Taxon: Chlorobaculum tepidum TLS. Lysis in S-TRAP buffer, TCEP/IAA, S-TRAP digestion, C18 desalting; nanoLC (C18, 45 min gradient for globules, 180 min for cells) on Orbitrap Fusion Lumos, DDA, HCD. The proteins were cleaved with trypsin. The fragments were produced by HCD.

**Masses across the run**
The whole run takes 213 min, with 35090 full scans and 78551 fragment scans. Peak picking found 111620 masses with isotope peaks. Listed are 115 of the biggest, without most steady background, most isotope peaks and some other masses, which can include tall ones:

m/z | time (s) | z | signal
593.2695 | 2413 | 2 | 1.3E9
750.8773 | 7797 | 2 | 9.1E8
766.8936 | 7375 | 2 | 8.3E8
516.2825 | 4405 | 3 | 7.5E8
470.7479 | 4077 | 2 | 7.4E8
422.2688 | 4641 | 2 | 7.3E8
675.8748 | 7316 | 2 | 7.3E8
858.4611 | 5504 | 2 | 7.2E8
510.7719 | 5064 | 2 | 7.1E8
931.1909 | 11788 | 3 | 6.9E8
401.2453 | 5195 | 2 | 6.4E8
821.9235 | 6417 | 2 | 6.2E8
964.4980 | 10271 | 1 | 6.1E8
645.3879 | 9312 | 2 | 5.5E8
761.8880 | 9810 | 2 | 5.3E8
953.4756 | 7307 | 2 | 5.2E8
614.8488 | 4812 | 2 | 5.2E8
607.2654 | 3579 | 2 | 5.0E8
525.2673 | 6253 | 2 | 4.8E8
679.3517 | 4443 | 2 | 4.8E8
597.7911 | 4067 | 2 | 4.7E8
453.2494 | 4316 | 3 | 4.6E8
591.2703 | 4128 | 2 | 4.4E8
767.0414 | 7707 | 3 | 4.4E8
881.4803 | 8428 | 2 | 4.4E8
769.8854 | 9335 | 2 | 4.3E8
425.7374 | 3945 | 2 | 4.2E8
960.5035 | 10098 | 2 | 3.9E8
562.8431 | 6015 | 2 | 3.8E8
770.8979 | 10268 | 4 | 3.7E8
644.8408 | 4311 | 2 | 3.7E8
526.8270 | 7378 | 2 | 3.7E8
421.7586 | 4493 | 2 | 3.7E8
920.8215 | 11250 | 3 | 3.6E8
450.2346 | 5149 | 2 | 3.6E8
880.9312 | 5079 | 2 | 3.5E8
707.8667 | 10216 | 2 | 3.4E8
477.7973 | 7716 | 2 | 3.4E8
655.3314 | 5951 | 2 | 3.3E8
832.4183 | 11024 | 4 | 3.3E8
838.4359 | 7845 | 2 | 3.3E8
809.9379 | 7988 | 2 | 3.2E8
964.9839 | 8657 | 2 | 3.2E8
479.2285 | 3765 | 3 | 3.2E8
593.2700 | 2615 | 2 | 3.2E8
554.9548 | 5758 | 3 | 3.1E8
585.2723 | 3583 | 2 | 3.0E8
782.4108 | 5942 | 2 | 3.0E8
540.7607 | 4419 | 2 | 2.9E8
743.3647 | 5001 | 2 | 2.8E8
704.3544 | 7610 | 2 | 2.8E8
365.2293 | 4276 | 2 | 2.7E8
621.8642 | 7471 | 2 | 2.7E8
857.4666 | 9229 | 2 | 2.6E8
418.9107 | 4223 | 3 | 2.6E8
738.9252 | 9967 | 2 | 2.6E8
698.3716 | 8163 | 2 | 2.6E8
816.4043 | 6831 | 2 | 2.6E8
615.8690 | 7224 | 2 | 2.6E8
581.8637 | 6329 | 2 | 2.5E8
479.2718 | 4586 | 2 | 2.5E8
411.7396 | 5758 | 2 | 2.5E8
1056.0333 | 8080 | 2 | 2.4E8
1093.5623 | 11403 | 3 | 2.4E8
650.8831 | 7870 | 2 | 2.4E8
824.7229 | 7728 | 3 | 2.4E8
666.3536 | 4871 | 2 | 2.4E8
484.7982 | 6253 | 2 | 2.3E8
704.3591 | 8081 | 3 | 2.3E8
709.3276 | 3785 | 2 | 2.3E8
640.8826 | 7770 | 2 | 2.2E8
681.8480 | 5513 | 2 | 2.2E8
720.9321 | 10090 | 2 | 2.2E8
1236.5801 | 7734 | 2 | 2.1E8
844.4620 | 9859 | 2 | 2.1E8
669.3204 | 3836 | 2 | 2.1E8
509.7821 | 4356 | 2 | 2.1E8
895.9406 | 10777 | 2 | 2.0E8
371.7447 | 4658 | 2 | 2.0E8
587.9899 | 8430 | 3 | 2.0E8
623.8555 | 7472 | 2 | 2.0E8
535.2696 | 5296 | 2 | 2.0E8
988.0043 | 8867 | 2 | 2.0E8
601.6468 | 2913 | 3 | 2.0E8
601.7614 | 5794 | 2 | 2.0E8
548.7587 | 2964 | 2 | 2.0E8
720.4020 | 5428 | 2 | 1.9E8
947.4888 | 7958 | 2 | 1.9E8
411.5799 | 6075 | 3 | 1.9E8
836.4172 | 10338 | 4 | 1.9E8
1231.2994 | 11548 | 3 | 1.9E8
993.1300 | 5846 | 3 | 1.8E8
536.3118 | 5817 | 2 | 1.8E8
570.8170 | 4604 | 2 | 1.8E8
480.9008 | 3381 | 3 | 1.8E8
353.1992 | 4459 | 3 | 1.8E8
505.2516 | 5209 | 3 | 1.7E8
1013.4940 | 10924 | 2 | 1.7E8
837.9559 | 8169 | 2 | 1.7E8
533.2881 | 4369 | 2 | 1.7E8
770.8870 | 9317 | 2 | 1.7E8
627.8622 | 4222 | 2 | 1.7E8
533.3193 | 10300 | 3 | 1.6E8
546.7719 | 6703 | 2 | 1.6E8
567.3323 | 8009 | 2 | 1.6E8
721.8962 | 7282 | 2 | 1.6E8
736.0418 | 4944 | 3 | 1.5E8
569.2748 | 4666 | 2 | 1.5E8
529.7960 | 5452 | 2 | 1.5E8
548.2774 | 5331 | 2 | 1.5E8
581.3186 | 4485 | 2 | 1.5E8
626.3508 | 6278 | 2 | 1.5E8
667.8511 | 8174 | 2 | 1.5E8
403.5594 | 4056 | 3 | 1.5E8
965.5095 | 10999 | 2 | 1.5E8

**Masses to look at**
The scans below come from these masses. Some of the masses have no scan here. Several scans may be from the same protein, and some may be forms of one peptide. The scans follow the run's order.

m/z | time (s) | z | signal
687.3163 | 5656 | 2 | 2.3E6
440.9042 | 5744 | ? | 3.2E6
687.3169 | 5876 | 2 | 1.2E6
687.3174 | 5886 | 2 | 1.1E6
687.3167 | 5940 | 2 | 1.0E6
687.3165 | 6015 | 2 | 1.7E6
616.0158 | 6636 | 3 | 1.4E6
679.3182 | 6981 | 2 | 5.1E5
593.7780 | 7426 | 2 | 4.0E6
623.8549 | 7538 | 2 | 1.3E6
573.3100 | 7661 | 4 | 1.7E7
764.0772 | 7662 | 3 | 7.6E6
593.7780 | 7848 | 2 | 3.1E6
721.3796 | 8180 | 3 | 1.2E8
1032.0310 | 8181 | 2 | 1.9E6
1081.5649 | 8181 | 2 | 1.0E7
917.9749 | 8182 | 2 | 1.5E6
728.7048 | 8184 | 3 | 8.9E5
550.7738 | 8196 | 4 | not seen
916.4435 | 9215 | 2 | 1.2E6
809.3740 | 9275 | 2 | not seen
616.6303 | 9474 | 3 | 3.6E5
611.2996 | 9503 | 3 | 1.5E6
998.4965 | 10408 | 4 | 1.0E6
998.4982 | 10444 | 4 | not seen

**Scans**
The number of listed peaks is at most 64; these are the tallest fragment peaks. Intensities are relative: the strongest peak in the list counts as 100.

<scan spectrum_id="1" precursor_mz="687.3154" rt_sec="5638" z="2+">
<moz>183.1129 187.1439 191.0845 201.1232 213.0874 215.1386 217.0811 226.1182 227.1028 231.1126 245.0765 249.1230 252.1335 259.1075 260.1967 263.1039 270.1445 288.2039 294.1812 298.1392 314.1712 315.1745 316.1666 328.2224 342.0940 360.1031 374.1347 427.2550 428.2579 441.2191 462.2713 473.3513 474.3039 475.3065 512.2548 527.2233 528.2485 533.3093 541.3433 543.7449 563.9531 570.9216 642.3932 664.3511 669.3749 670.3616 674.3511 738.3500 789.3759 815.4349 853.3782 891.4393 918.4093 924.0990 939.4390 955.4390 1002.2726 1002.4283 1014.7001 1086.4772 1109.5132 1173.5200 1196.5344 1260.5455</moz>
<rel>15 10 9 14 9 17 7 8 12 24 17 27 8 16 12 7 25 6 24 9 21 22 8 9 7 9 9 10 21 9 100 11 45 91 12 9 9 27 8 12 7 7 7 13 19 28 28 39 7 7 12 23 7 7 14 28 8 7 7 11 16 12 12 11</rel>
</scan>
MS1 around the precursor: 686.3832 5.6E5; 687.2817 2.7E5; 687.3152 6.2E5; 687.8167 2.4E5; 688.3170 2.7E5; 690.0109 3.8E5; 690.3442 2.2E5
Annotation: 183.1129 is b_2-H2O, 201.1232 is b_2, 270.1445 is b_3-H2O, 294.1812 is y_2, 316.1666 is PAF internal, 462.2713 is y_4, 533.3093 is y_5, 543.7449 is y_10^2+, 664.3511 is y_6, 891.4393 is y_9-CH4SO, 955.4390 is y_9, 1086.4772 is y_10, 1109.5132 is y_11-CH4SO, 1173.5200 is y_11, 1260.5455 is y_12
Possible sequences:
- ISSMGSM[+15.9949]MAPAFK [more likely than not]
- ISSM[+15.9949]GSMMAPAFK [less likely]
Too few site-determining ions to place the modification firmly.

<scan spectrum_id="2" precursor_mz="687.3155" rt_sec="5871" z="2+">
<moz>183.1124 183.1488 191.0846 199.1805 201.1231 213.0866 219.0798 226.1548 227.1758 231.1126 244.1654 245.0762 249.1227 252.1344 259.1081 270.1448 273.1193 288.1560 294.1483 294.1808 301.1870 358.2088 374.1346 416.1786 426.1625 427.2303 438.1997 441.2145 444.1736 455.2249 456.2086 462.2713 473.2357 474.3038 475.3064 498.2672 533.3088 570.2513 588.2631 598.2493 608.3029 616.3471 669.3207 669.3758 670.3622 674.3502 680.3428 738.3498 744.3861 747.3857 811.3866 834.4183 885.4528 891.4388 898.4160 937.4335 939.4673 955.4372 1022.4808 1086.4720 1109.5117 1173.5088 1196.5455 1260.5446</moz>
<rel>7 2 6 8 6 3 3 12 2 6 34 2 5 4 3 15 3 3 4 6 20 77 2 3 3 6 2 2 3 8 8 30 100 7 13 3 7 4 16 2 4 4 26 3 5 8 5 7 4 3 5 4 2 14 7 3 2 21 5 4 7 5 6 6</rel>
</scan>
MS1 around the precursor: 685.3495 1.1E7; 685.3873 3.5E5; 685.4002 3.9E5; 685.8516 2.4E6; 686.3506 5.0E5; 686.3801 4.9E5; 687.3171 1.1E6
Annotation: 183.1124 is b_2-H2O, 201.1231 is b_2, 270.1448 is b_3-H2O, 288.1560 is b_3, 294.1808 is y_2, 462.2713 is y_4, 533.3088 is y_5, 616.3471 is y_6-CH4SO, 680.3428 is y_6, 747.3857 is y_7-CH4SO, 811.3866 is y_7, 834.4183 is y_8-CH4SO, 891.4388 is y_9-CH4SO, 898.4160 is y_8, 937.4335 is y_9-H2O, 955.4372 is y_9, 1022.4808 is y_10-CH4SO, 1086.4720 is y_10, 1109.5117 is y_11-CH4SO, 1173.5088 is y_11, 1196.5455 is y_12-CH4SO, 1260.5446 is y_12
Possible sequences:
- ISSMGSMM[+15.9949]APAFK [highly likely]

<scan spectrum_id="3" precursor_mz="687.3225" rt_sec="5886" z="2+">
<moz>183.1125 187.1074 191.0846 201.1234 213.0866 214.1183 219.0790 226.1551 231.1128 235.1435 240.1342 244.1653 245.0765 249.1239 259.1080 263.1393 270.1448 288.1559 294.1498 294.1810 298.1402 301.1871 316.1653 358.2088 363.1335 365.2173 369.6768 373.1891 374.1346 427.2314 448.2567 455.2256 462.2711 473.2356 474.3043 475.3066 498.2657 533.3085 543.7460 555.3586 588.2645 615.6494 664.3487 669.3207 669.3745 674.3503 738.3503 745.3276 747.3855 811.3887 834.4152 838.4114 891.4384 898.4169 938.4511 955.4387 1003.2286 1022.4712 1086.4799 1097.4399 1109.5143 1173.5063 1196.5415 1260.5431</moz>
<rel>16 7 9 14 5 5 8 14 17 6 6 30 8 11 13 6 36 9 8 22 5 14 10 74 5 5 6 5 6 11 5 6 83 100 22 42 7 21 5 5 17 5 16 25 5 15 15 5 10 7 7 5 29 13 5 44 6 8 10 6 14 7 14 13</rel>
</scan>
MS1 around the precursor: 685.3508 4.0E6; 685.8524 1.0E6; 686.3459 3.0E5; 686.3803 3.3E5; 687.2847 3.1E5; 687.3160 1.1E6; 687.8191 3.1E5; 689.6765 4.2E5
The same precursor as scan 2 and at about the same time. A modification may sit on another residue here, which would move the fragments between the two sites. Shared peaks include scan 2's y_4, y_5, y_7, y_8, y_9, y_10, y_11 and y_12.
Annotation: 183.1125 is b_2-H2O, 201.1234 is b_2, 240.1342 is APA internal, 270.1448 is b_3-H2O, 288.1559 is b_3, 294.1810 is y_2, 316.1653 is PAF internal, 363.1335 is SSMG internal, 365.2173 is y_3, 462.2711 is y_4, 533.3085 is y_5, 543.7460 is y_10^2+, 664.3487 is y_6, 747.3855 is y_7-CH4SO, 811.3887 is y_7, 834.4152 is y_8-CH4SO, 891.4384 is y_9-CH4SO, 898.4169 is y_8, 955.4387 is y_9, 1086.4799 is y_10, 1109.5143 is y_11-CH4SO, 1173.5063 is y_11, 1196.5415 is y_12-CH4SO, 1260.5431 is y_12
Possible sequences:
- ISSMGSM[+15.9949]MAPAFK [highly likely]

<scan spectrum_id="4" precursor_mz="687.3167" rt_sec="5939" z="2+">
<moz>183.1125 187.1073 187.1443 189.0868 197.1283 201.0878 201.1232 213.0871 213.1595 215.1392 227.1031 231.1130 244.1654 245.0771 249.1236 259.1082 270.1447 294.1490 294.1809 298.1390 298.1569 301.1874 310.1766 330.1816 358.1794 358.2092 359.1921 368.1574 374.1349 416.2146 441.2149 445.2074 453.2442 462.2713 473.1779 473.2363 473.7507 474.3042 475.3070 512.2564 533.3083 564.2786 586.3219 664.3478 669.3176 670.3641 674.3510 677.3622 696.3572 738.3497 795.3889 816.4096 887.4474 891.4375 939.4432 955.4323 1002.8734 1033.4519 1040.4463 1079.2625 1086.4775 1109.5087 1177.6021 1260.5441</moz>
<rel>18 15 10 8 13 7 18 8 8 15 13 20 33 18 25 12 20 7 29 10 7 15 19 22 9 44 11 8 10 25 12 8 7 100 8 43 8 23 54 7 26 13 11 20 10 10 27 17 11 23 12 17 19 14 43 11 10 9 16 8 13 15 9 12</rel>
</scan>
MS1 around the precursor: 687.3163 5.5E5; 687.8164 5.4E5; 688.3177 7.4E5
Same precursor as scan 2. A modification may sit on another residue here, which would move the fragments between the two sites. Shared peaks include that scan's b_2, y_2, y_4, y_5, y_10 and y_12.
Annotation: 183.1125 is b_2-H2O, 201.1232 is b_2, 270.1447 is b_3-H2O, 294.1809 is y_2, 462.2713 is y_4, 533.3083 is y_5, 664.3478 is y_6, 795.3889 is y_7, 939.4432 is y_9, 1086.4775 is y_10, 1109.5087 is y_11-CH4SO, 1260.5441 is y_12
Possible sequences:
- ISSM[+15.9949]GSMMAPAFK [almost certain]

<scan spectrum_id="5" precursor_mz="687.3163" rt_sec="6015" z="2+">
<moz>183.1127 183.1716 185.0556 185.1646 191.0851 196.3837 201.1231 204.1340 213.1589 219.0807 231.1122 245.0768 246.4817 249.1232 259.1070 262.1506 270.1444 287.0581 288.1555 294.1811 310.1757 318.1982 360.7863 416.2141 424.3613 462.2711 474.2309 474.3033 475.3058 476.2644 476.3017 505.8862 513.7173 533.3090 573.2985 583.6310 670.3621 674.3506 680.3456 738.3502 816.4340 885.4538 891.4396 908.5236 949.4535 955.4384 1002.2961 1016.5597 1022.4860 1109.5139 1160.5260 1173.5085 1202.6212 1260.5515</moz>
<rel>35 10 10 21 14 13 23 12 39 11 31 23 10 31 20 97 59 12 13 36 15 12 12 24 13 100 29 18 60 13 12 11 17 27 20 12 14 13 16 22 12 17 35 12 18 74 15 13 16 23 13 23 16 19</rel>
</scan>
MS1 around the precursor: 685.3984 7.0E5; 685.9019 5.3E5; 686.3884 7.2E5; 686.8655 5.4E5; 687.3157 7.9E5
Same precursor as scan 4. A modification may sit on another residue here, which would move the fragments between the two sites. The peaks in common include scan 4's b_2, y_2, y_4, y_5 and y_12.
Annotation: 183.1127 is b_2-H2O, 201.1231 is b_2, 270.1444 is b_3-H2O, 288.1555 is b_3, 294.1811 is y_2, 462.2711 is y_4, 533.3090 is y_5, 680.3456 is y_6, 891.4396 is y_9-CH4SO, 955.4384 is y_9, 1022.4860 is y_10-CH4SO, 1109.5139 is y_11-CH4SO, 1173.5085 is y_11, 1260.5515 is y_12
Possible sequences:
- ISSMGSMM[+15.9949]APAFK [highly likely]
- ISSMGSM[+15.9949]MAPAFK [less likely]
Too few site-determining ions to place the modification firmly.

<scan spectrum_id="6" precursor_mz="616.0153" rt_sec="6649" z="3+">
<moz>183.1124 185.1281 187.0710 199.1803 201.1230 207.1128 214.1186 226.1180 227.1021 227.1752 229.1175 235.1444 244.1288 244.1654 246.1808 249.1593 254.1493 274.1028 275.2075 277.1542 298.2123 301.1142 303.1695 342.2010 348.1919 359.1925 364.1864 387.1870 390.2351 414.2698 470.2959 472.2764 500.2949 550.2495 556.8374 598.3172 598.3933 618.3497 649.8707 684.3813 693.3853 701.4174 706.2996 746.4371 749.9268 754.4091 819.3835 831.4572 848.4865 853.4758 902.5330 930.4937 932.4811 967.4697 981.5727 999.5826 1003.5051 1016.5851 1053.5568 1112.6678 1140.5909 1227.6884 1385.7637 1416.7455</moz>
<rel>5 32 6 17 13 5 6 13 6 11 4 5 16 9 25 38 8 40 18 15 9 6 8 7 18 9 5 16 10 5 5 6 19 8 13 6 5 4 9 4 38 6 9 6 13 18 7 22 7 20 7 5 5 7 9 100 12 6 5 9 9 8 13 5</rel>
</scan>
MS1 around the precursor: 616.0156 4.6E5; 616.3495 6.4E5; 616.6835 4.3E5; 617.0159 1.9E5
Annotation: 183.1124 is LS-H2O internal, 185.1281 is b_2, 187.0710 is AD internal, 201.1230 is LS internal, 229.1175 is DI internal, 246.1808 is y_2, 249.1593 is IY-CO internal, 254.1493 is PGV internal, 274.1028 is SAD internal, 277.1542 is IY internal, 348.1919 is b_3, 364.1864 is YLS internal, 387.1870 is LSAD internal, 500.2949 is y_9^2+, 556.8374 is y_10^2+, 618.3497 is y_5, 649.8707 is y_12^2+, 684.3813 is y_13-H2O^2+, 693.3853 is y_13^2+, 746.4371 is y_6, 749.9268 is y_14^2+, 831.4572 is y_15^2+, 902.5330 is y_8, 981.5727 is y_9-H2O, 999.5826 is y_9, 1112.6678 is y_10, 1227.6884 is y_11, 1385.7637 is y_13
Possible sequences:
- AIYLSADIPGVKKEDVK [almost certain]

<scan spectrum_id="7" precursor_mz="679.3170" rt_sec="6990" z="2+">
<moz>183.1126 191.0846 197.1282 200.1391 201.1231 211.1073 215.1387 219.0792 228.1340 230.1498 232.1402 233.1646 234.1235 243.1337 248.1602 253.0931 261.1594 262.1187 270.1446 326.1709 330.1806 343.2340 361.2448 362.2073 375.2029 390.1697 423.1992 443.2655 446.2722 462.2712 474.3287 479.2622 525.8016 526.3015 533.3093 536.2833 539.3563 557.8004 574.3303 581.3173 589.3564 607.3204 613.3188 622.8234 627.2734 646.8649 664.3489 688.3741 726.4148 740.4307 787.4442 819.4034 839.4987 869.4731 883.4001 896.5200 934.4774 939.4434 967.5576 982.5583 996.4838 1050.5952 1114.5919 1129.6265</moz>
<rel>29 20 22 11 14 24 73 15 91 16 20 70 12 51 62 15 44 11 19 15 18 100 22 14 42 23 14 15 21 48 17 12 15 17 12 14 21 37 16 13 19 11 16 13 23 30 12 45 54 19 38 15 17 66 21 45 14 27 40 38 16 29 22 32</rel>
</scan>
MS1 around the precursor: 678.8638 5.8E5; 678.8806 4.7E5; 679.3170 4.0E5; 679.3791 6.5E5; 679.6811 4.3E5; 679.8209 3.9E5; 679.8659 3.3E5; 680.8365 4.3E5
Relative to scan 2, the neutral mass is about 16.00 Da lighter. The peaks in common include scan 2's b_2, y_4 and y_5. Shifted by that mass: scan 2's y_6 to 664.3489, y_9 to 939.4434.
Annotation: 183.1126 is b_2-H2O, 201.1231 is b_2, 270.1446 is b_3-H2O, 462.2712 is y_4, 533.3093 is y_5, 664.3489 is y_6, 939.4434 is y_9
Possible sequences:
- ISSMGSMMAPAFK [highly likely]

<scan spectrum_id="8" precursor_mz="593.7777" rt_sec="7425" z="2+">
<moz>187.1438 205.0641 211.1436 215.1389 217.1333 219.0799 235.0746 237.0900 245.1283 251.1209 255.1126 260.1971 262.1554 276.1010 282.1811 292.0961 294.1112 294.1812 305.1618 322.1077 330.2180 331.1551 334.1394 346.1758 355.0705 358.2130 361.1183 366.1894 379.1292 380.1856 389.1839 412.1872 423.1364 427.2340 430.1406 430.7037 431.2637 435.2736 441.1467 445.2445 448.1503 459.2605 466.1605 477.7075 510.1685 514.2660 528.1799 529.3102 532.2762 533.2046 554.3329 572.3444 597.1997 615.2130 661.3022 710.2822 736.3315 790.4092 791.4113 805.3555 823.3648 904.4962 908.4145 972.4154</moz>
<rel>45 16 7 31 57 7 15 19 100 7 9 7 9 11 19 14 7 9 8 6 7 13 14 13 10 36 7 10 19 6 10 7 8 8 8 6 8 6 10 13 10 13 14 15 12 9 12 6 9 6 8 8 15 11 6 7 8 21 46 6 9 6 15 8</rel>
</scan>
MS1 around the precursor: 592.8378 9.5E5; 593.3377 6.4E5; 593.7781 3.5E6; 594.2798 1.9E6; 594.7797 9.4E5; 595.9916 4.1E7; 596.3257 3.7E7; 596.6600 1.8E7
Annotation: 187.1438 is a_2, 215.1389 is b_2, 219.0799 is y_2-H2O, 237.0900 is y_2, 276.1010 is y_3-H2O, 292.0961 is SM[+15.9949]G internal, 294.1112 is y_3, 294.1812 is b_3-H2O, 322.1077 is SSM[+15.9949] internal, 346.1758 is TPF internal, 358.2130 is PFI internal, 379.1292 is SSM[+15.9949]G internal, 423.1364 is y_4-H2O, 431.2637 is a_4, 441.1467 is y_4, 445.2445 is PFIS internal, 459.2605 is b_4, 510.1685 is y_5-H2O, 528.1799 is y_5, 532.2762 is PFISS internal, 554.3329 is b_5-H2O, 572.3444 is b_5, 597.1997 is y_6-H2O, 615.2130 is y_6, 710.2822 is y_7-H2O, 908.4145 is y_9-CH4SO, 972.4154 is y_9
Possible sequences:
- LTPFISSM[+15.9949]GSM [highly likely]

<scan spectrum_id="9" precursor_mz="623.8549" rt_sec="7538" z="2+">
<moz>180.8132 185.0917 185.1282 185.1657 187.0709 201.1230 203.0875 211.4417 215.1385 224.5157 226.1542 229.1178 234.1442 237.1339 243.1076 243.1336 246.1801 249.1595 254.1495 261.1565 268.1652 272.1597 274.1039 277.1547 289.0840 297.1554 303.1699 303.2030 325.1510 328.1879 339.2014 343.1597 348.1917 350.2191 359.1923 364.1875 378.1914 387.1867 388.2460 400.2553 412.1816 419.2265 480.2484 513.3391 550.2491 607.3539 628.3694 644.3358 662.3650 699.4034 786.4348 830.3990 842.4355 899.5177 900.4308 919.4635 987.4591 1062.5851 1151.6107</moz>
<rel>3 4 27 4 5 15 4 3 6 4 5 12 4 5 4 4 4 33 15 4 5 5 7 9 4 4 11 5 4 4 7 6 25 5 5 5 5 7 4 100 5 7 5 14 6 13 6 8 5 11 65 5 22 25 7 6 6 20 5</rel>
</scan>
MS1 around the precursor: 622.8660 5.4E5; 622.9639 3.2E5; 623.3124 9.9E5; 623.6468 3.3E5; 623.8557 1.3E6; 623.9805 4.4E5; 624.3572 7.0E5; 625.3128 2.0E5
Relative to scan 6, the neutral mass is about 599.33 Da lighter. Recurring here: that scan's b_2, b_3 and y_2. Shifted by that mass: that scan's y_8 to 303.2030 (y_3 here), y_9 to 400.2553 (y_4 here), y_10 to 513.3391 (y_5 here), y_11 to 628.3694 (y_6 here), y_13 to 786.4348 (y_8 here).
Annotation: 185.1282 is b_2, 187.0709 is AD internal, 201.1230 is LS internal, 229.1178 is DI internal, 246.1801 is y_2, 249.1595 is IY-CO internal, 254.1495 is PGV internal, 268.1652 is IPG internal, 272.1597 is LSA internal, 274.1039 is SAD internal, 277.1547 is IY internal, 303.2030 is y_3, 348.1917 is b_3, 364.1875 is YLS internal, 387.1867 is LSAD internal, 400.2553 is y_4, 513.3391 is y_5, 628.3694 is y_6, 699.4034 is y_7, 786.4348 is y_8, 899.5177 is y_9, 1062.5851 is y_10
Possible sequences:
- AIYLSADIPGVK [almost certain]
Probable co-eluting peptide: VHLVTGPVNLPTPSGVER (3+), giving 237.1339 is b_2, 350.2191 is b_3, 607.3539 is b_6, 644.3358 is y_6, 842.4355 is y_8

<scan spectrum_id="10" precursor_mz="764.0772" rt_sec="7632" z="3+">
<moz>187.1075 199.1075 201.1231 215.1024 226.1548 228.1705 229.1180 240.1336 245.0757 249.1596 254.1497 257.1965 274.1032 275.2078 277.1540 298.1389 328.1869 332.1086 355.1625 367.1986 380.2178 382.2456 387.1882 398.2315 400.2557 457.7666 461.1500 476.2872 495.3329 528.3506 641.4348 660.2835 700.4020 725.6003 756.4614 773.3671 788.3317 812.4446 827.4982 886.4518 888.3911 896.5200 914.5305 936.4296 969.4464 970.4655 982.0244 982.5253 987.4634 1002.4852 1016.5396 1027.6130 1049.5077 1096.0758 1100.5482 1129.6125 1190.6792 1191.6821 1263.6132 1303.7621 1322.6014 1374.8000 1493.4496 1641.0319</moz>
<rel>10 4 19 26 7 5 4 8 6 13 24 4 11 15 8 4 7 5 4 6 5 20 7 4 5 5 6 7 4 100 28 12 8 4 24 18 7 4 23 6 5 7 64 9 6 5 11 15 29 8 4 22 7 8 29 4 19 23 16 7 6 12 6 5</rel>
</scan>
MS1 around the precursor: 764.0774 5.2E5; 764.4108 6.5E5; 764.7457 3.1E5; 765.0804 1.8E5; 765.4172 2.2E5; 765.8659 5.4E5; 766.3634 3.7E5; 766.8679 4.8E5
Annotation: 187.1075 is a_2, 201.1231 is IS internal, 215.1024 is b_2, 228.1705 is VK internal, 229.1180 is DI internal, 245.0757 is ED internal, 249.1596 is IY-CO internal, 254.1497 is PGV internal, 257.1965 is y_2-H2O, 274.1032 is SAD internal, 275.2078 is y_2, 277.1540 is IY internal, 328.1869 is b_3, 332.1086 is SED internal, 382.2456 is PGVK internal, 387.1882 is LSAD internal, 457.7666 is y_9^2+, 461.1500 is SEDE internal, 476.2872 is KAIY internal, 528.3506 is y_5, 641.4348 is y_6, 756.4614 is y_7, 788.3317 is b_7, 827.4982 is y_8, 896.5200 is y_9-H2O, 914.5305 is y_9, 969.4464 is b_9-H2O, 982.0244 is y_18^2+, 982.5253 is y_18^2+ isotope, 987.4634 is b_9, 1027.6130 is y_10, 1096.0758 is y_20^2+, 1100.5482 is b_10, 1190.6792 is y_11, 1191.6821 is y_11 isotope, 1263.6132 is b_11, 1303.7621 is y_12, 1374.8000 is y_13
Possible sequences:
- VDISEDEKAIYLSADIPGVKK [almost certain]

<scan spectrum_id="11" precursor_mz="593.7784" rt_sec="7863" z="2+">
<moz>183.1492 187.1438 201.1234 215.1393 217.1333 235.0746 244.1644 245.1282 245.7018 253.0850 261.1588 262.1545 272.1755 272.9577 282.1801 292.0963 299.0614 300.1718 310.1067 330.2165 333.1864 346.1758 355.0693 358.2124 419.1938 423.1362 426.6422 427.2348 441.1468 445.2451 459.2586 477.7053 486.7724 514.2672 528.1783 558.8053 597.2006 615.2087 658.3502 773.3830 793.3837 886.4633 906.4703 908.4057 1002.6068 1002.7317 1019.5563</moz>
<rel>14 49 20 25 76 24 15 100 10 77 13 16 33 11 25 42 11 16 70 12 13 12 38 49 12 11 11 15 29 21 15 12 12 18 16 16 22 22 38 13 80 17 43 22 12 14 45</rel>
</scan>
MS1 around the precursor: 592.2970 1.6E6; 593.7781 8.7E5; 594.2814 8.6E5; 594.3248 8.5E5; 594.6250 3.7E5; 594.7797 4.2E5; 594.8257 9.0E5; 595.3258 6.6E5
Same precursor as scan 8, but 7 min later. A modification may sit on another residue here, which would move the fragments between the two sites. Shared peaks include that scan's b_2, b_4, y_4, y_5 and y_6.
Annotation: 187.1438 is a_2, 215.1393 is b_2, 235.0746 is y_2-H2O, 253.0850 is y_2, 292.0963 is y_3-H2O, 310.1067 is y_3, 346.1758 is TPF internal, 358.2124 is PFI internal, 419.1938 is ISSM internal, 423.1362 is y_4-H2O, 441.1468 is y_4, 445.2451 is PFIS internal, 459.2586 is b_4, 528.1783 is y_5, 597.2006 is y_6-H2O, 615.2087 is y_6
Possible sequences:
- LTPFISSMGSM[+15.9949] [almost certain]

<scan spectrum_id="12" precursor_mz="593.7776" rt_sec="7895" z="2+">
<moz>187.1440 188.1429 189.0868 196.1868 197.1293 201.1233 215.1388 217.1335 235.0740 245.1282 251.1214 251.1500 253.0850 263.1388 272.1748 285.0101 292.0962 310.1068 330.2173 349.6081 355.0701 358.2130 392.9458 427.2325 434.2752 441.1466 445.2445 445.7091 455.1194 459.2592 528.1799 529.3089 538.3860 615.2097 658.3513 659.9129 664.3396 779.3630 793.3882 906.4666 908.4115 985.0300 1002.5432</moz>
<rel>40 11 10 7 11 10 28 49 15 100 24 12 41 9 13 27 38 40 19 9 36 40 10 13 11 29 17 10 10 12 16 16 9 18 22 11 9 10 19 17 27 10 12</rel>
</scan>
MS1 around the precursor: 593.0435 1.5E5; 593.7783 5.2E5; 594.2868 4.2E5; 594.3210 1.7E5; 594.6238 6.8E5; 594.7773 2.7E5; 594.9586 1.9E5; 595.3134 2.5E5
Same precursor as scan 8, but 8 min later. A modification may sit on another residue here, which would move the fragments between the two sites. Shared peaks include scan 8's b_2, b_4, y_4, y_5 and y_6.
Annotation: 187.1440 is a_2, 189.0868 is y_2-CH4SO, 197.1293 is b_2-H2O, 215.1388 is b_2, 235.0740 is y_2-H2O, 253.0850 is y_2, 292.0962 is y_3-H2O, 310.1068 is y_3, 358.2130 is PFI internal, 441.1466 is y_4, 445.2445 is PFIS internal, 459.2592 is b_4, 528.1799 is y_5, 615.2097 is y_6, 908.4115 is y_9-CH4SO
Possible sequences:
- LTPFISSMGSM[+15.9949] [almost certain]

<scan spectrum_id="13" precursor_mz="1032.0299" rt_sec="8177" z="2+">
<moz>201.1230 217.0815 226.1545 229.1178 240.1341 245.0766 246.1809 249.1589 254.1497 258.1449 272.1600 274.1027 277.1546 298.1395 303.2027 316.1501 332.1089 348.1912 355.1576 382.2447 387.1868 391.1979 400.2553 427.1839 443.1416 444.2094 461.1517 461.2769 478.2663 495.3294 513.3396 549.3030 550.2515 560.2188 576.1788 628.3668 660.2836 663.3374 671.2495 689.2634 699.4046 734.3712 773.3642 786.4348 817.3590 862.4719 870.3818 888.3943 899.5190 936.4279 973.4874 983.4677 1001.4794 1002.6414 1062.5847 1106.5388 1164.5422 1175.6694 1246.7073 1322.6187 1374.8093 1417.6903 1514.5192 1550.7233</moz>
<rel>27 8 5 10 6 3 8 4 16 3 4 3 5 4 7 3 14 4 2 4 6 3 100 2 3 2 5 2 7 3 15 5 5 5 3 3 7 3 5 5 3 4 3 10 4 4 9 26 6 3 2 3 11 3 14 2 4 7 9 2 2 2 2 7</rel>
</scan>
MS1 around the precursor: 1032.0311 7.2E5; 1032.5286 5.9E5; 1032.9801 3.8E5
Relative to scan 9, the neutral mass is about 816.35 Da heavier. The peaks in common include scan 9's y_3, y_4, y_5, y_6, y_7, y_8, y_9 and y_10. Shifted by that mass: scan 9's b_2 to 1001.4794 (b_9 here), b_3 to 1164.5422 (b_10 here).
Annotation: 201.1230 is a_2, 217.0815 is SE internal, 229.1178 is b_2, 240.1341 is EK-H2O internal, 245.0766 is ED internal, 246.1809 is y_2, 249.1589 is IY-CO internal, 254.1497 is PGV internal, 258.1449 is EK internal, 272.1600 is LSA internal, 274.1027 is SAD internal, 277.1546 is IY internal, 298.1395 is b_3-H2O, 303.2027 is y_3, 316.1501 is b_3, 332.1089 is SED internal, 348.1912 is AIY internal, 382.2447 is y_4-H2O, 387.1868 is LSAD internal, 400.2553 is y_4, 427.1839 is b_4-H2O, 444.2094 is DEKA internal, 461.1517 is SEDE internal, 461.2769 is AIYL internal, 513.3396 is y_5, 560.2188 is b_5, 628.3668 is y_6, 671.2495 is b_6-H2O, 689.2634 is b_6, 699.4046 is y_7, 786.4348 is y_8, 817.3590 is b_7, 870.3818 is b_8-H2O, 888.3943 is b_8, 899.5190 is y_9, 973.4874 is a_9, 983.4677 is b_9-H2O, 1001.4794 is b_9, 1062.5847 is y_10, 1164.5422 is b_10, 1175.6694 is y_11, 1246.7073 is y_12, 1374.8093 is y_13, 1417.6903 is b_13-H2O, 1550.7233 is b_14
Possible sequences:
- DISEDEKAIYLSADIPGVK [almost certain]

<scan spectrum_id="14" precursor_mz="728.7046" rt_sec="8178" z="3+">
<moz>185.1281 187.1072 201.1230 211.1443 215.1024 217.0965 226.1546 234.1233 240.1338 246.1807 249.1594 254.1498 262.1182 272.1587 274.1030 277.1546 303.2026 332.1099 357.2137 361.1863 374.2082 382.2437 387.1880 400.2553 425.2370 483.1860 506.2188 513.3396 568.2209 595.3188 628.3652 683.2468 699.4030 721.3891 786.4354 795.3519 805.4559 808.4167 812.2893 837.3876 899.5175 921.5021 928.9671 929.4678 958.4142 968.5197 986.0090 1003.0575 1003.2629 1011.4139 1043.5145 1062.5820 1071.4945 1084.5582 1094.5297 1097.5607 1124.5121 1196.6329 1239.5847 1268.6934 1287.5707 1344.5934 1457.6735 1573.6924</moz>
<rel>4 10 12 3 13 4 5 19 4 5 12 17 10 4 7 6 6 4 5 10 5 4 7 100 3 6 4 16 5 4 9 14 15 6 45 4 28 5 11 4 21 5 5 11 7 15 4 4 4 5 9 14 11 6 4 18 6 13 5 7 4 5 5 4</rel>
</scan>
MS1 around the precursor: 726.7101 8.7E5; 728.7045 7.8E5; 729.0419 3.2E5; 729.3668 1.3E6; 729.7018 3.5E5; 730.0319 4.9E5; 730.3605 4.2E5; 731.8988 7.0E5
Against scan 10, the neutral mass is about 106.12 Da lighter. The peaks in common include scan 10's b_2. Moved by the same mass: scan 10's y_8 to 721.3891 (y_7 here), y_9 to 808.4167 (y_8 here), y_10 to 921.5021 (y_9 here), y_11 to 1084.5582 (y_10 here), y_13 to 1268.6934 (y_12 here).
Annotation: 187.1072 is a_2, 215.1024 is b_2, 246.1807 is y_2, 254.1498 is PGV internal, 272.1587 is LSA internal, 303.2026 is y_3, 332.1099 is SED internal, 382.2437 is y_4-H2O, 400.2553 is y_4, 513.3396 is y_5, 721.3891 is y_7, 808.4167 is y_8, 921.5021 is y_9, 928.9671 is y_17^2+, 1084.5582 is y_10, 1268.6934 is y_12
Possible sequences:
- VDISEDEKAIYLSADIPGVK plus a sodium ion in place of a proton (+21.982 Da), site not determined [highly likely]

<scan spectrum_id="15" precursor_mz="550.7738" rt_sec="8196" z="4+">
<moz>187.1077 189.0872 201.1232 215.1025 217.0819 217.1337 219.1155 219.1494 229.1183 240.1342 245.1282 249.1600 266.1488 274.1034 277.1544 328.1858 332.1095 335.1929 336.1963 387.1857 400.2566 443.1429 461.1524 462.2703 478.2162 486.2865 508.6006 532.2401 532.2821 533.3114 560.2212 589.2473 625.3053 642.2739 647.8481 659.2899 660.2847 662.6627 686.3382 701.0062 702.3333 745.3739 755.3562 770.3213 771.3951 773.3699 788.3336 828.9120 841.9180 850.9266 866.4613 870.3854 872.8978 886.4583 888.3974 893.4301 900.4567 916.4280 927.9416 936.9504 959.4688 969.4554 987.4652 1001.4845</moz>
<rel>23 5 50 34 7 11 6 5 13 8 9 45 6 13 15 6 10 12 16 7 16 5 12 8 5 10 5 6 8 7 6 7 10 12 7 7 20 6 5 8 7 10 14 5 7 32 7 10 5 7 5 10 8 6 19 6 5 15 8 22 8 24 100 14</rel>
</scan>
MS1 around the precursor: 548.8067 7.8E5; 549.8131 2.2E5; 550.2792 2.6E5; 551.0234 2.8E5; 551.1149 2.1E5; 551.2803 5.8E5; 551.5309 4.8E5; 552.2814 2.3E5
Relative to scan 14, this peptide measures about 15.97 Da heavier. Shared peaks include scan 14's b_2 and y_4. Moved by the same mass, divided by the ion's charge: scan 14's y_17^2+ to 936.9504.
Annotation: 187.1077 is a_2, 215.1025 is b_2, 328.1858 is b_3, 332.1095 is SED internal, 400.2566 is y_4, 461.1524 is SEDE internal, 659.2899 is b_6, 662.6627 is y_18^3+, 701.0062 is y_19^3+, 770.3213 is b_7-H2O, 771.3951 is y_14^2+, 788.3336 is b_7, 828.9120 is y_15^2+, 893.4301 is y_16^2+, 916.4280 is b_8, 927.9416 is y_17-H2O^2+, 936.9504 is y_17^2+, 959.4688 is a_9, 969.4554 is b_9-H2O, 987.4652 is b_9
Possible sequences:
- VDISEDEKAIYLSADIPGVK, carrying a calcium ion in place of two protons (+37.947 Da) at an undetermined site [highly likely]

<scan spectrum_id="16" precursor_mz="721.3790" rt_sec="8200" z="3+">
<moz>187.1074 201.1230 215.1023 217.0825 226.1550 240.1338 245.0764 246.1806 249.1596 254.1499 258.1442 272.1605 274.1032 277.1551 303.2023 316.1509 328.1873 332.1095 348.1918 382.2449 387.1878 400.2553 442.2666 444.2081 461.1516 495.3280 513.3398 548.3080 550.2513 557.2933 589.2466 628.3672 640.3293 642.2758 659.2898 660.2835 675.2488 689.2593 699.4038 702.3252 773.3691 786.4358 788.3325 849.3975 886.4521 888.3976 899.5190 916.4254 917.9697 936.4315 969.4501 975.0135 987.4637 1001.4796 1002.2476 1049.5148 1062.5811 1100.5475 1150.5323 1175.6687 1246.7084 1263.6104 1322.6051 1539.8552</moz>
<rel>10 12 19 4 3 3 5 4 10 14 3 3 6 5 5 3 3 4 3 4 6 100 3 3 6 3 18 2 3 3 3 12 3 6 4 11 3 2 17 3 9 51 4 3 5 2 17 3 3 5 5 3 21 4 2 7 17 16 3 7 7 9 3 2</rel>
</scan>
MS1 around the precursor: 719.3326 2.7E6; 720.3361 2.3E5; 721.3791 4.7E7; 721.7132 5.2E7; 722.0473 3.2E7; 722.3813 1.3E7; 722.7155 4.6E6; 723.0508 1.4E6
Against scan 14, this peptide measures about 21.98 Da lighter. Recurring here: that scan's b_2, y_2, y_3, y_4 and y_5. Moved by the same mass: scan 14's y_7 to 699.4038, y_8 to 786.4358, y_9 to 899.5190, y_10 to 1062.5811, y_12 to 1246.7084.
Annotation: 187.1074 is a_2, 201.1230 is IS internal, 215.1023 is b_2, 217.0825 is SE internal, 240.1338 is EK-H2O internal, 245.0764 is ED internal, 246.1806 is y_2, 249.1596 is IY-CO internal, 254.1499 is PGV internal, 258.1442 is EK internal, 272.1605 is LSA internal, 274.1032 is SAD internal, 277.1551 is IY internal, 303.2023 is y_3, 316.1509 is DIS internal, 328.1873 is b_3, 332.1095 is SED internal, 348.1918 is AIY internal, 382.2449 is y_4-H2O, 387.1878 is LSAD internal, 400.2553 is y_4, 442.2666 is EKAI internal, 444.2081 is DEKA internal, 461.1516 is SEDE internal, 513.3398 is y_5, 628.3672 is y_6, 659.2898 is b_6, 699.4038 is y_7, 786.4358 is y_8, 788.3325 is b_7, 899.5190 is y_9, 916.4254 is b_8, 917.9697 is y_17^2+, 969.4501 is b_9-H2O, 987.4637 is b_9, 1062.5811 is y_10, 1100.5475 is b_10, 1175.6687 is y_11, 1246.7084 is y_12, 1263.6104 is b_11
Possible sequences:
- VDISEDEKAIYLSADIPGVK [almost certain]

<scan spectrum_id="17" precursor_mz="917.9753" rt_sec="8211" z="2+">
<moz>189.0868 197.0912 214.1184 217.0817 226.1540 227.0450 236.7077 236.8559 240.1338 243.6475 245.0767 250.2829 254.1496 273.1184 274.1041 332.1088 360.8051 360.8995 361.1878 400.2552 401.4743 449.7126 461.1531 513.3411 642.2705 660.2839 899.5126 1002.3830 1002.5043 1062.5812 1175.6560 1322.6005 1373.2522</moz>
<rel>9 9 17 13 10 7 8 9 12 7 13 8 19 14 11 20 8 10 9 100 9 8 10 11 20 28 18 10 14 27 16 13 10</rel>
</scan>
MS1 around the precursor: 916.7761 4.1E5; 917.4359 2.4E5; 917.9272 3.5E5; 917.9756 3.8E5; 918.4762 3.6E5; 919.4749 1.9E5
Against scan 13, the neutral mass is about 228.11 Da lighter. The two peak together, so the shorter may have broken off the longer in the ion source. Recurring here: scan 13's y_4, y_5, y_9, y_10 and y_11. Moved by the same mass: that scan's b_5 to 332.1088 (b_3 here), b_6 to 461.1531 (b_4 here), b_8 to 660.2839 (b_6 here), b_14 to 1322.6005 (b_12 here).
Annotation: 189.0868 is a_2, 217.0817 is b_2, 245.0767 is ED internal, 254.1496 is PGV internal, 274.1041 is SAD internal, 332.1088 is b_3, 400.2552 is y_4, 461.1531 is b_4, 513.3411 is y_5, 642.2705 is b_6-H2O, 660.2839 is b_6, 899.5126 is y_9, 1062.5812 is y_10, 1175.6560 is y_11, 1322.6005 is b_12
Possible sequences:
- SEDEKAIYLSADIPGVK [almost certain]

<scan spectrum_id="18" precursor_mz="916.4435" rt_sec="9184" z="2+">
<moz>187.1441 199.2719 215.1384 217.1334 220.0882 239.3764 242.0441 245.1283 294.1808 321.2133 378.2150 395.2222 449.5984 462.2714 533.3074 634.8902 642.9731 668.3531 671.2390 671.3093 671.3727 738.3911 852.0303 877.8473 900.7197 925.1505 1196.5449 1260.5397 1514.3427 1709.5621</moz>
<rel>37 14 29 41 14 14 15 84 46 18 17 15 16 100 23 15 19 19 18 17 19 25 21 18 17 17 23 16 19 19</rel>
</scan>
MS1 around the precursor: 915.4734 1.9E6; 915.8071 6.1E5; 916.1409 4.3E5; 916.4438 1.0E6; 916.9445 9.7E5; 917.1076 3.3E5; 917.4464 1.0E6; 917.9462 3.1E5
Compared with scan 3, this peptide measures about 458.24 Da heavier. The peaks in common include scan 3's y_2, y_4, y_5 and y_12.
Annotation: 187.1441 is a_2, 215.1384 is b_2, 294.1808 is y_2, 462.2714 is y_4, 533.3074 is y_5, 1196.5449 is y_12-CH4SO, 1260.5397 is y_12
Possible sequences:
- LTPFISSM[+15.9949]GSMMAPAFK [about even]
- LTPFISSMGSM[+15.9949]MAPAFK [less likely]
- LTPFISSMGSMM[+15.9949]APAFK [less likely]
Too few site-determining ions to place the modification firmly.

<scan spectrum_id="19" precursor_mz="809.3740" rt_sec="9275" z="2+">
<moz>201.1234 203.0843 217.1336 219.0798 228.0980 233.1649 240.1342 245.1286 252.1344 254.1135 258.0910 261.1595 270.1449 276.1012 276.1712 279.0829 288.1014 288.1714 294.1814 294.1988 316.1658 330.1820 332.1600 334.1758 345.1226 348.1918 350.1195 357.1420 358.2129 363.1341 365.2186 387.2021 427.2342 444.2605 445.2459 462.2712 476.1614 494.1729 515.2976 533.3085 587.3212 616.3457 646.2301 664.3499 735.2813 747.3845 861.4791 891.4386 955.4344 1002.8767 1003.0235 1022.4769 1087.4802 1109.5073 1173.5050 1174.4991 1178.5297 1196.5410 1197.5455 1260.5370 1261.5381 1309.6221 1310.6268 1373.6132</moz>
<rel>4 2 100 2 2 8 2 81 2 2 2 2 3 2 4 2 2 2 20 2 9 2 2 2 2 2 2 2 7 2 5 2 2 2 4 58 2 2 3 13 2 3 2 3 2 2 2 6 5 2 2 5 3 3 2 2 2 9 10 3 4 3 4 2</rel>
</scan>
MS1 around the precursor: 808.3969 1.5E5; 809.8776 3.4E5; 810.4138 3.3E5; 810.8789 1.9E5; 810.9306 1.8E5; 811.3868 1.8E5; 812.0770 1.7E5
Against scan 3, the neutral mass is about 244.10 Da heavier. Recurring here: scan 3's y_2, y_3, y_4, y_5, y_6, y_9, y_11 and y_12.
Annotation: 201.1234 is IS internal, 203.0843 is MA internal, 217.1336 is a_2, 219.0798 is SM internal, 233.1649 is FI-CO internal, 240.1342 is APA internal, 245.1286 is b_2, 258.0910 is SMG-H2O internal, 261.1595 is FI internal, 276.1012 is SMG internal, 276.1712 is y_2-H2O, 279.0829 is M[+15.9949]M internal, 294.1814 is y_2, 316.1658 is PAF internal, 348.1918 is y_3-NH3, 350.1195 is M[+15.9949]MA internal, 358.2129 is b_3, 363.1341 is SSMG internal, 365.2186 is y_3, 387.2021 is APAF internal, 427.2342 is b_4-H2O, 444.2605 is y_4-H2O, 445.2459 is b_4, 462.2712 is y_4, 533.3085 is y_5, 664.3499 is y_6, 747.3845 is y_7-CH4SO, 891.4386 is y_9-CH4SO, 955.4344 is y_9, 1022.4769 is y_10-CH4SO, 1109.5073 is y_11-CH4SO, 1173.5050 is y_11, 1174.4991 is y_11 isotope, 1196.5410 is y_12-CH4SO, 1197.5455 is y_12-CH4SO isotope, 1260.5370 is y_12, 1261.5381 is y_12 isotope, 1309.6221 is y_13-CH4SO, 1310.6268 is y_13-CH4SO isotope
Possible sequences:
- PFISSMGSM[+15.9949]MAPAFK [highly likely]
- PFISSM[+15.9949]GSMMAPAFK [less likely]
Too few site-determining ions to place the modification firmly.

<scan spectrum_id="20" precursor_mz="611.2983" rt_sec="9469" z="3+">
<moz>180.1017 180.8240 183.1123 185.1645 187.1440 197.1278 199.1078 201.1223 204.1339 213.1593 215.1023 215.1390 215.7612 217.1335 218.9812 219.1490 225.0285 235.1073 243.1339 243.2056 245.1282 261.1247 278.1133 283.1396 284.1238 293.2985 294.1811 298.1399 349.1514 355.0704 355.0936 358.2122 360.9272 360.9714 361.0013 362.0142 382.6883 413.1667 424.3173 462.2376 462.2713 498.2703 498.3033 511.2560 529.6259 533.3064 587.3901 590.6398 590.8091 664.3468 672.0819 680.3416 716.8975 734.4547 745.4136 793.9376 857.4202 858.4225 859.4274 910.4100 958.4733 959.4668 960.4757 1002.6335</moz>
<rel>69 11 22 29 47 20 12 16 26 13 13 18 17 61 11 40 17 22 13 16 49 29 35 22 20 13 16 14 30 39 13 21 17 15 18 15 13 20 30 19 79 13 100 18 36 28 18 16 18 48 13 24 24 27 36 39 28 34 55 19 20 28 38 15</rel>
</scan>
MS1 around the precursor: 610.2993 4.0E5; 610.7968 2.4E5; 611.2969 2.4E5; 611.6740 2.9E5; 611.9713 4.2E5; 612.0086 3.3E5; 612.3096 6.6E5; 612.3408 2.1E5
Relative to scan 19, this peptide measures about 214.14 Da heavier. Recurring here: that scan's y_2, y_4, y_5 and y_6.
Annotation: 183.1123 is y_3^2+, 187.1440 is a_2, 197.1278 is b_2-H2O, 215.1390 is b_2, 294.1811 is y_2, 462.2713 is y_4, 533.3064 is y_5, 664.3468 is y_6
Possible sequences:
- LTPFISSMGSM[+15.9949]MAPAFK [about even]
- LTPFISSM[+15.9949]GSMMAPAFK [less likely]
- LTPFISSMGSMM[+15.9949]APAFK [less likely]
Too few site-determining ions to place the modification firmly.

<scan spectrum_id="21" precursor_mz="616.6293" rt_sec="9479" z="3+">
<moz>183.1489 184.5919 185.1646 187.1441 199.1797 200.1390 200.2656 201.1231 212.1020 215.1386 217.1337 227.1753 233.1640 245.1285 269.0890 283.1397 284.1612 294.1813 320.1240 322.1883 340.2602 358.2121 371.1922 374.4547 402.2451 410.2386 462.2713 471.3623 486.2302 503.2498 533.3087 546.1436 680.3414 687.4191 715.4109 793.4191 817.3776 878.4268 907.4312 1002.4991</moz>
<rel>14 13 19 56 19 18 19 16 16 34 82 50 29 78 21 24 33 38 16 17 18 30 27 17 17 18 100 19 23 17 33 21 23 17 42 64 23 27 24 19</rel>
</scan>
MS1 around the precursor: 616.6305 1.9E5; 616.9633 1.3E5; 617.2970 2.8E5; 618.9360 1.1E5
Annotation: 187.1441 is a_2, 215.1386 is b_2, 294.1813 is y_2, 358.2121 is PFI internal, 462.2713 is y_4, 533.3087 is y_5, 680.3414 is y_6, 817.3776 is y_15^2+
Possible sequences:
- LTPFISSM[+15.9949]GSMM[+15.9949]APAFK [about even]
- LTPFISSMGSM[+15.9949]M[+15.9949]APAFK [about even]
Too few site-determining ions to place the modification firmly.

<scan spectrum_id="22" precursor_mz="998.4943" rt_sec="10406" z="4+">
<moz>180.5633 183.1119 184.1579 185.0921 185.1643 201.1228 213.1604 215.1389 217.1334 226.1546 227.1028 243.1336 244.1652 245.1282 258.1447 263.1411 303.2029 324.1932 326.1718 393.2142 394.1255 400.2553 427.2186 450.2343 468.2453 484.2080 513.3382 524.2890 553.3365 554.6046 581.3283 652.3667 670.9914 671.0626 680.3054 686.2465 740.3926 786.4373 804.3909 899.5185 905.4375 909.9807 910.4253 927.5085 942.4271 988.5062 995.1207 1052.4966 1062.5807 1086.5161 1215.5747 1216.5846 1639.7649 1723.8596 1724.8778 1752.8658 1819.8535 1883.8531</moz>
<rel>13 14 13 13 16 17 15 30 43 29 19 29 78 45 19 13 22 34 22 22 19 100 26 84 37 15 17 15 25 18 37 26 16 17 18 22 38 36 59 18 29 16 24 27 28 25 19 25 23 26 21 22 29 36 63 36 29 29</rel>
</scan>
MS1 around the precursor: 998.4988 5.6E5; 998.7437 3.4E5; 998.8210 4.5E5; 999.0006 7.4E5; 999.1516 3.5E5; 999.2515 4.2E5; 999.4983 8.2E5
Annotation: 215.1389 is b_2, 303.2029 is y_3, 400.2553 is y_4, 513.3382 is y_5, 786.4373 is y_8, 899.5185 is y_9, 1062.5807 is y_10
Possible sequences:
- LTPFISSM[+15.9949]GSMM[+15.9949]APAFKVDISEDEKAIYLSADIPGVK [less likely]
- LTPFISSM[+15.9949]GSM[+15.9949]MAPAFKVDISEDEKAIYLSADIPGVK [less likely]
- LTPFISSMGSM[+15.9949]M[+15.9949]APAFKVDISEDEKAIYLSADIPGVK [less likely]
Too few site-determining ions to place the modification firmly.

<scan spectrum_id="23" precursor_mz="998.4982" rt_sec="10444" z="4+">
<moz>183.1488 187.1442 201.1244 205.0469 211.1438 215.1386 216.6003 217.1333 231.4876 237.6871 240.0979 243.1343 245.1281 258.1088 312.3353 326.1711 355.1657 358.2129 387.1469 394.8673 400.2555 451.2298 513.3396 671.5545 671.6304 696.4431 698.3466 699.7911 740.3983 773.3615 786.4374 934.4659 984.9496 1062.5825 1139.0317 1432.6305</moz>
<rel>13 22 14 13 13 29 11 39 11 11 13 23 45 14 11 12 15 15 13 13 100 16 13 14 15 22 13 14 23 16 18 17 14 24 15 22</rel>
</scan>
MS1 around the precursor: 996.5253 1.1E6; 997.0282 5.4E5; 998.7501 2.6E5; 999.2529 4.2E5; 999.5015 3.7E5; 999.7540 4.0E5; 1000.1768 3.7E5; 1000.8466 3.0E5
Annotation: 187.1442 is a_2, 215.1386 is b_2, 326.1711 is DIP internal, 358.2129 is PFI internal, 400.2555 is y_4, 513.3396 is y_5, 786.4374 is y_8, 934.4659 is b_9, 1062.5825 is y_10
Possible sequences:
- LTPFISSMGSM[+15.9949]M[+15.9949]APAFKVDISEDEKAIYLSADIPGVK [less likely]
- LTPFISSM[+15.9949]GSMM[+15.9949]APAFKVDISEDEKAIYLSADIPGVK [less likely]
- LTPFISSM[+15.9949]GSM[+15.9949]MAPAFKVDISEDEKAIYLSADIPGVK [less likely]
Too few site-determining ions to place the modification firmly.

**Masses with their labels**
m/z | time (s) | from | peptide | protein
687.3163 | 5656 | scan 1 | ISSMGSM[+15.9949]MAPAFK (site uncertain) | Heat shock protein, Hsp20 family (Q8KB28)
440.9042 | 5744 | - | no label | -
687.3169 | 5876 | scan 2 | ISSMGSMM[+15.9949]APAFK | Heat shock protein, Hsp20 family (Q8KB28)
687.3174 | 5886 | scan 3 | ISSMGSM[+15.9949]MAPAFK | Heat shock protein, Hsp20 family (Q8KB28)
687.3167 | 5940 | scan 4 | ISSM[+15.9949]GSMMAPAFK | Heat shock protein, Hsp20 family (Q8KB28)
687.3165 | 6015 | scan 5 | ISSMGSMM[+15.9949]APAFK (site uncertain) | Heat shock protein, Hsp20 family (Q8KB28)
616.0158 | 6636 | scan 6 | AIYLSADIPGVKKEDVK | Heat shock protein, Hsp20 family (Q8KB28)
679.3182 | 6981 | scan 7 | ISSMGSMMAPAFK | Heat shock protein, Hsp20 family (Q8KB28)
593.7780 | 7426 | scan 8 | LTPFISSM[+15.9949]GSM | Heat shock protein, Hsp20 family (Q8KB28)
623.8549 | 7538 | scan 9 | AIYLSADIPGVK | Heat shock protein, Hsp20 family (Q8KB28)
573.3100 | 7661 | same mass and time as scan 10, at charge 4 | VDISEDEKAIYLSADIPGVKK | Heat shock protein, Hsp20 family (Q8KB28)
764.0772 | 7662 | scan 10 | VDISEDEKAIYLSADIPGVKK | Heat shock protein, Hsp20 family (Q8KB28)
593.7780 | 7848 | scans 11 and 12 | LTPFISSMGSM[+15.9949] | Heat shock protein, Hsp20 family (Q8KB28)
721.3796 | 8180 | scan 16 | VDISEDEKAIYLSADIPGVK | Heat shock protein, Hsp20 family (Q8KB28)
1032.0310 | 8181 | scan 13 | DISEDEKAIYLSADIPGVK | Heat shock protein, Hsp20 family (Q8KB28)
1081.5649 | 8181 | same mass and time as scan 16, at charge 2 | VDISEDEKAIYLSADIPGVK | Heat shock protein, Hsp20 family (Q8KB28)
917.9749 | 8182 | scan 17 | SEDEKAIYLSADIPGVK | Heat shock protein, Hsp20 family (Q8KB28)
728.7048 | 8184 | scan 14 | VDISEDEKAIYLSADIPGVK, carrying a sodium ion in place of a proton (+21.982 Da) at an undetermined site | Heat shock protein, Hsp20 family (Q8KB28)
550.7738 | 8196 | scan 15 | VDISEDEKAIYLSADIPGVK and a calcium ion in place of two protons (+37.947 Da), position not fixed by the fragments | Heat shock protein, Hsp20 family (Q8KB28)
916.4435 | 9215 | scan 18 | LTPFISSM[+15.9949]GSMMAPAFK (site uncertain) | Heat shock protein, Hsp20 family (Q8KB28)
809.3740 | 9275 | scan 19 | PFISSMGSM[+15.9949]MAPAFK (site uncertain) | Heat shock protein, Hsp20 family (Q8KB28)
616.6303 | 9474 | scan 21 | LTPFISSM[+15.9949]GSMM[+15.9949]APAFK (site uncertain) | Heat shock protein, Hsp20 family (Q8KB28)
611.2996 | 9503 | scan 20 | LTPFISSMGSM[+15.9949]MAPAFK (site uncertain) | Heat shock protein, Hsp20 family (Q8KB28)
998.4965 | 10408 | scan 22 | LTPFISSM[+15.9949]GSMM[+15.9949]APAFKVDISEDEKAIYLSADIPGVK (only a guess) | Heat shock protein, Hsp20 family (Q8KB28), if the peptide is right
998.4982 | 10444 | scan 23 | LTPFISSMGSM[+15.9949]M[+15.9949]APAFKVDISEDEKAIYLSADIPGVK (only a guess) | Heat shock protein, Hsp20 family (Q8KB28), if the peptide is right

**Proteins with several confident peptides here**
- Scans 1, 2, 3, 4, 5, 6, 7, 8, 9, 10, 11, 12, 13, 14, 15, 16, 17, 18, 19, 20 and 21: 10 peptides of Heat shock protein, Hsp20 family (CT1970, Q8KB28). These scans cover residues 22-63 of its 142 residues. Scans 22 and 23 may belong here too.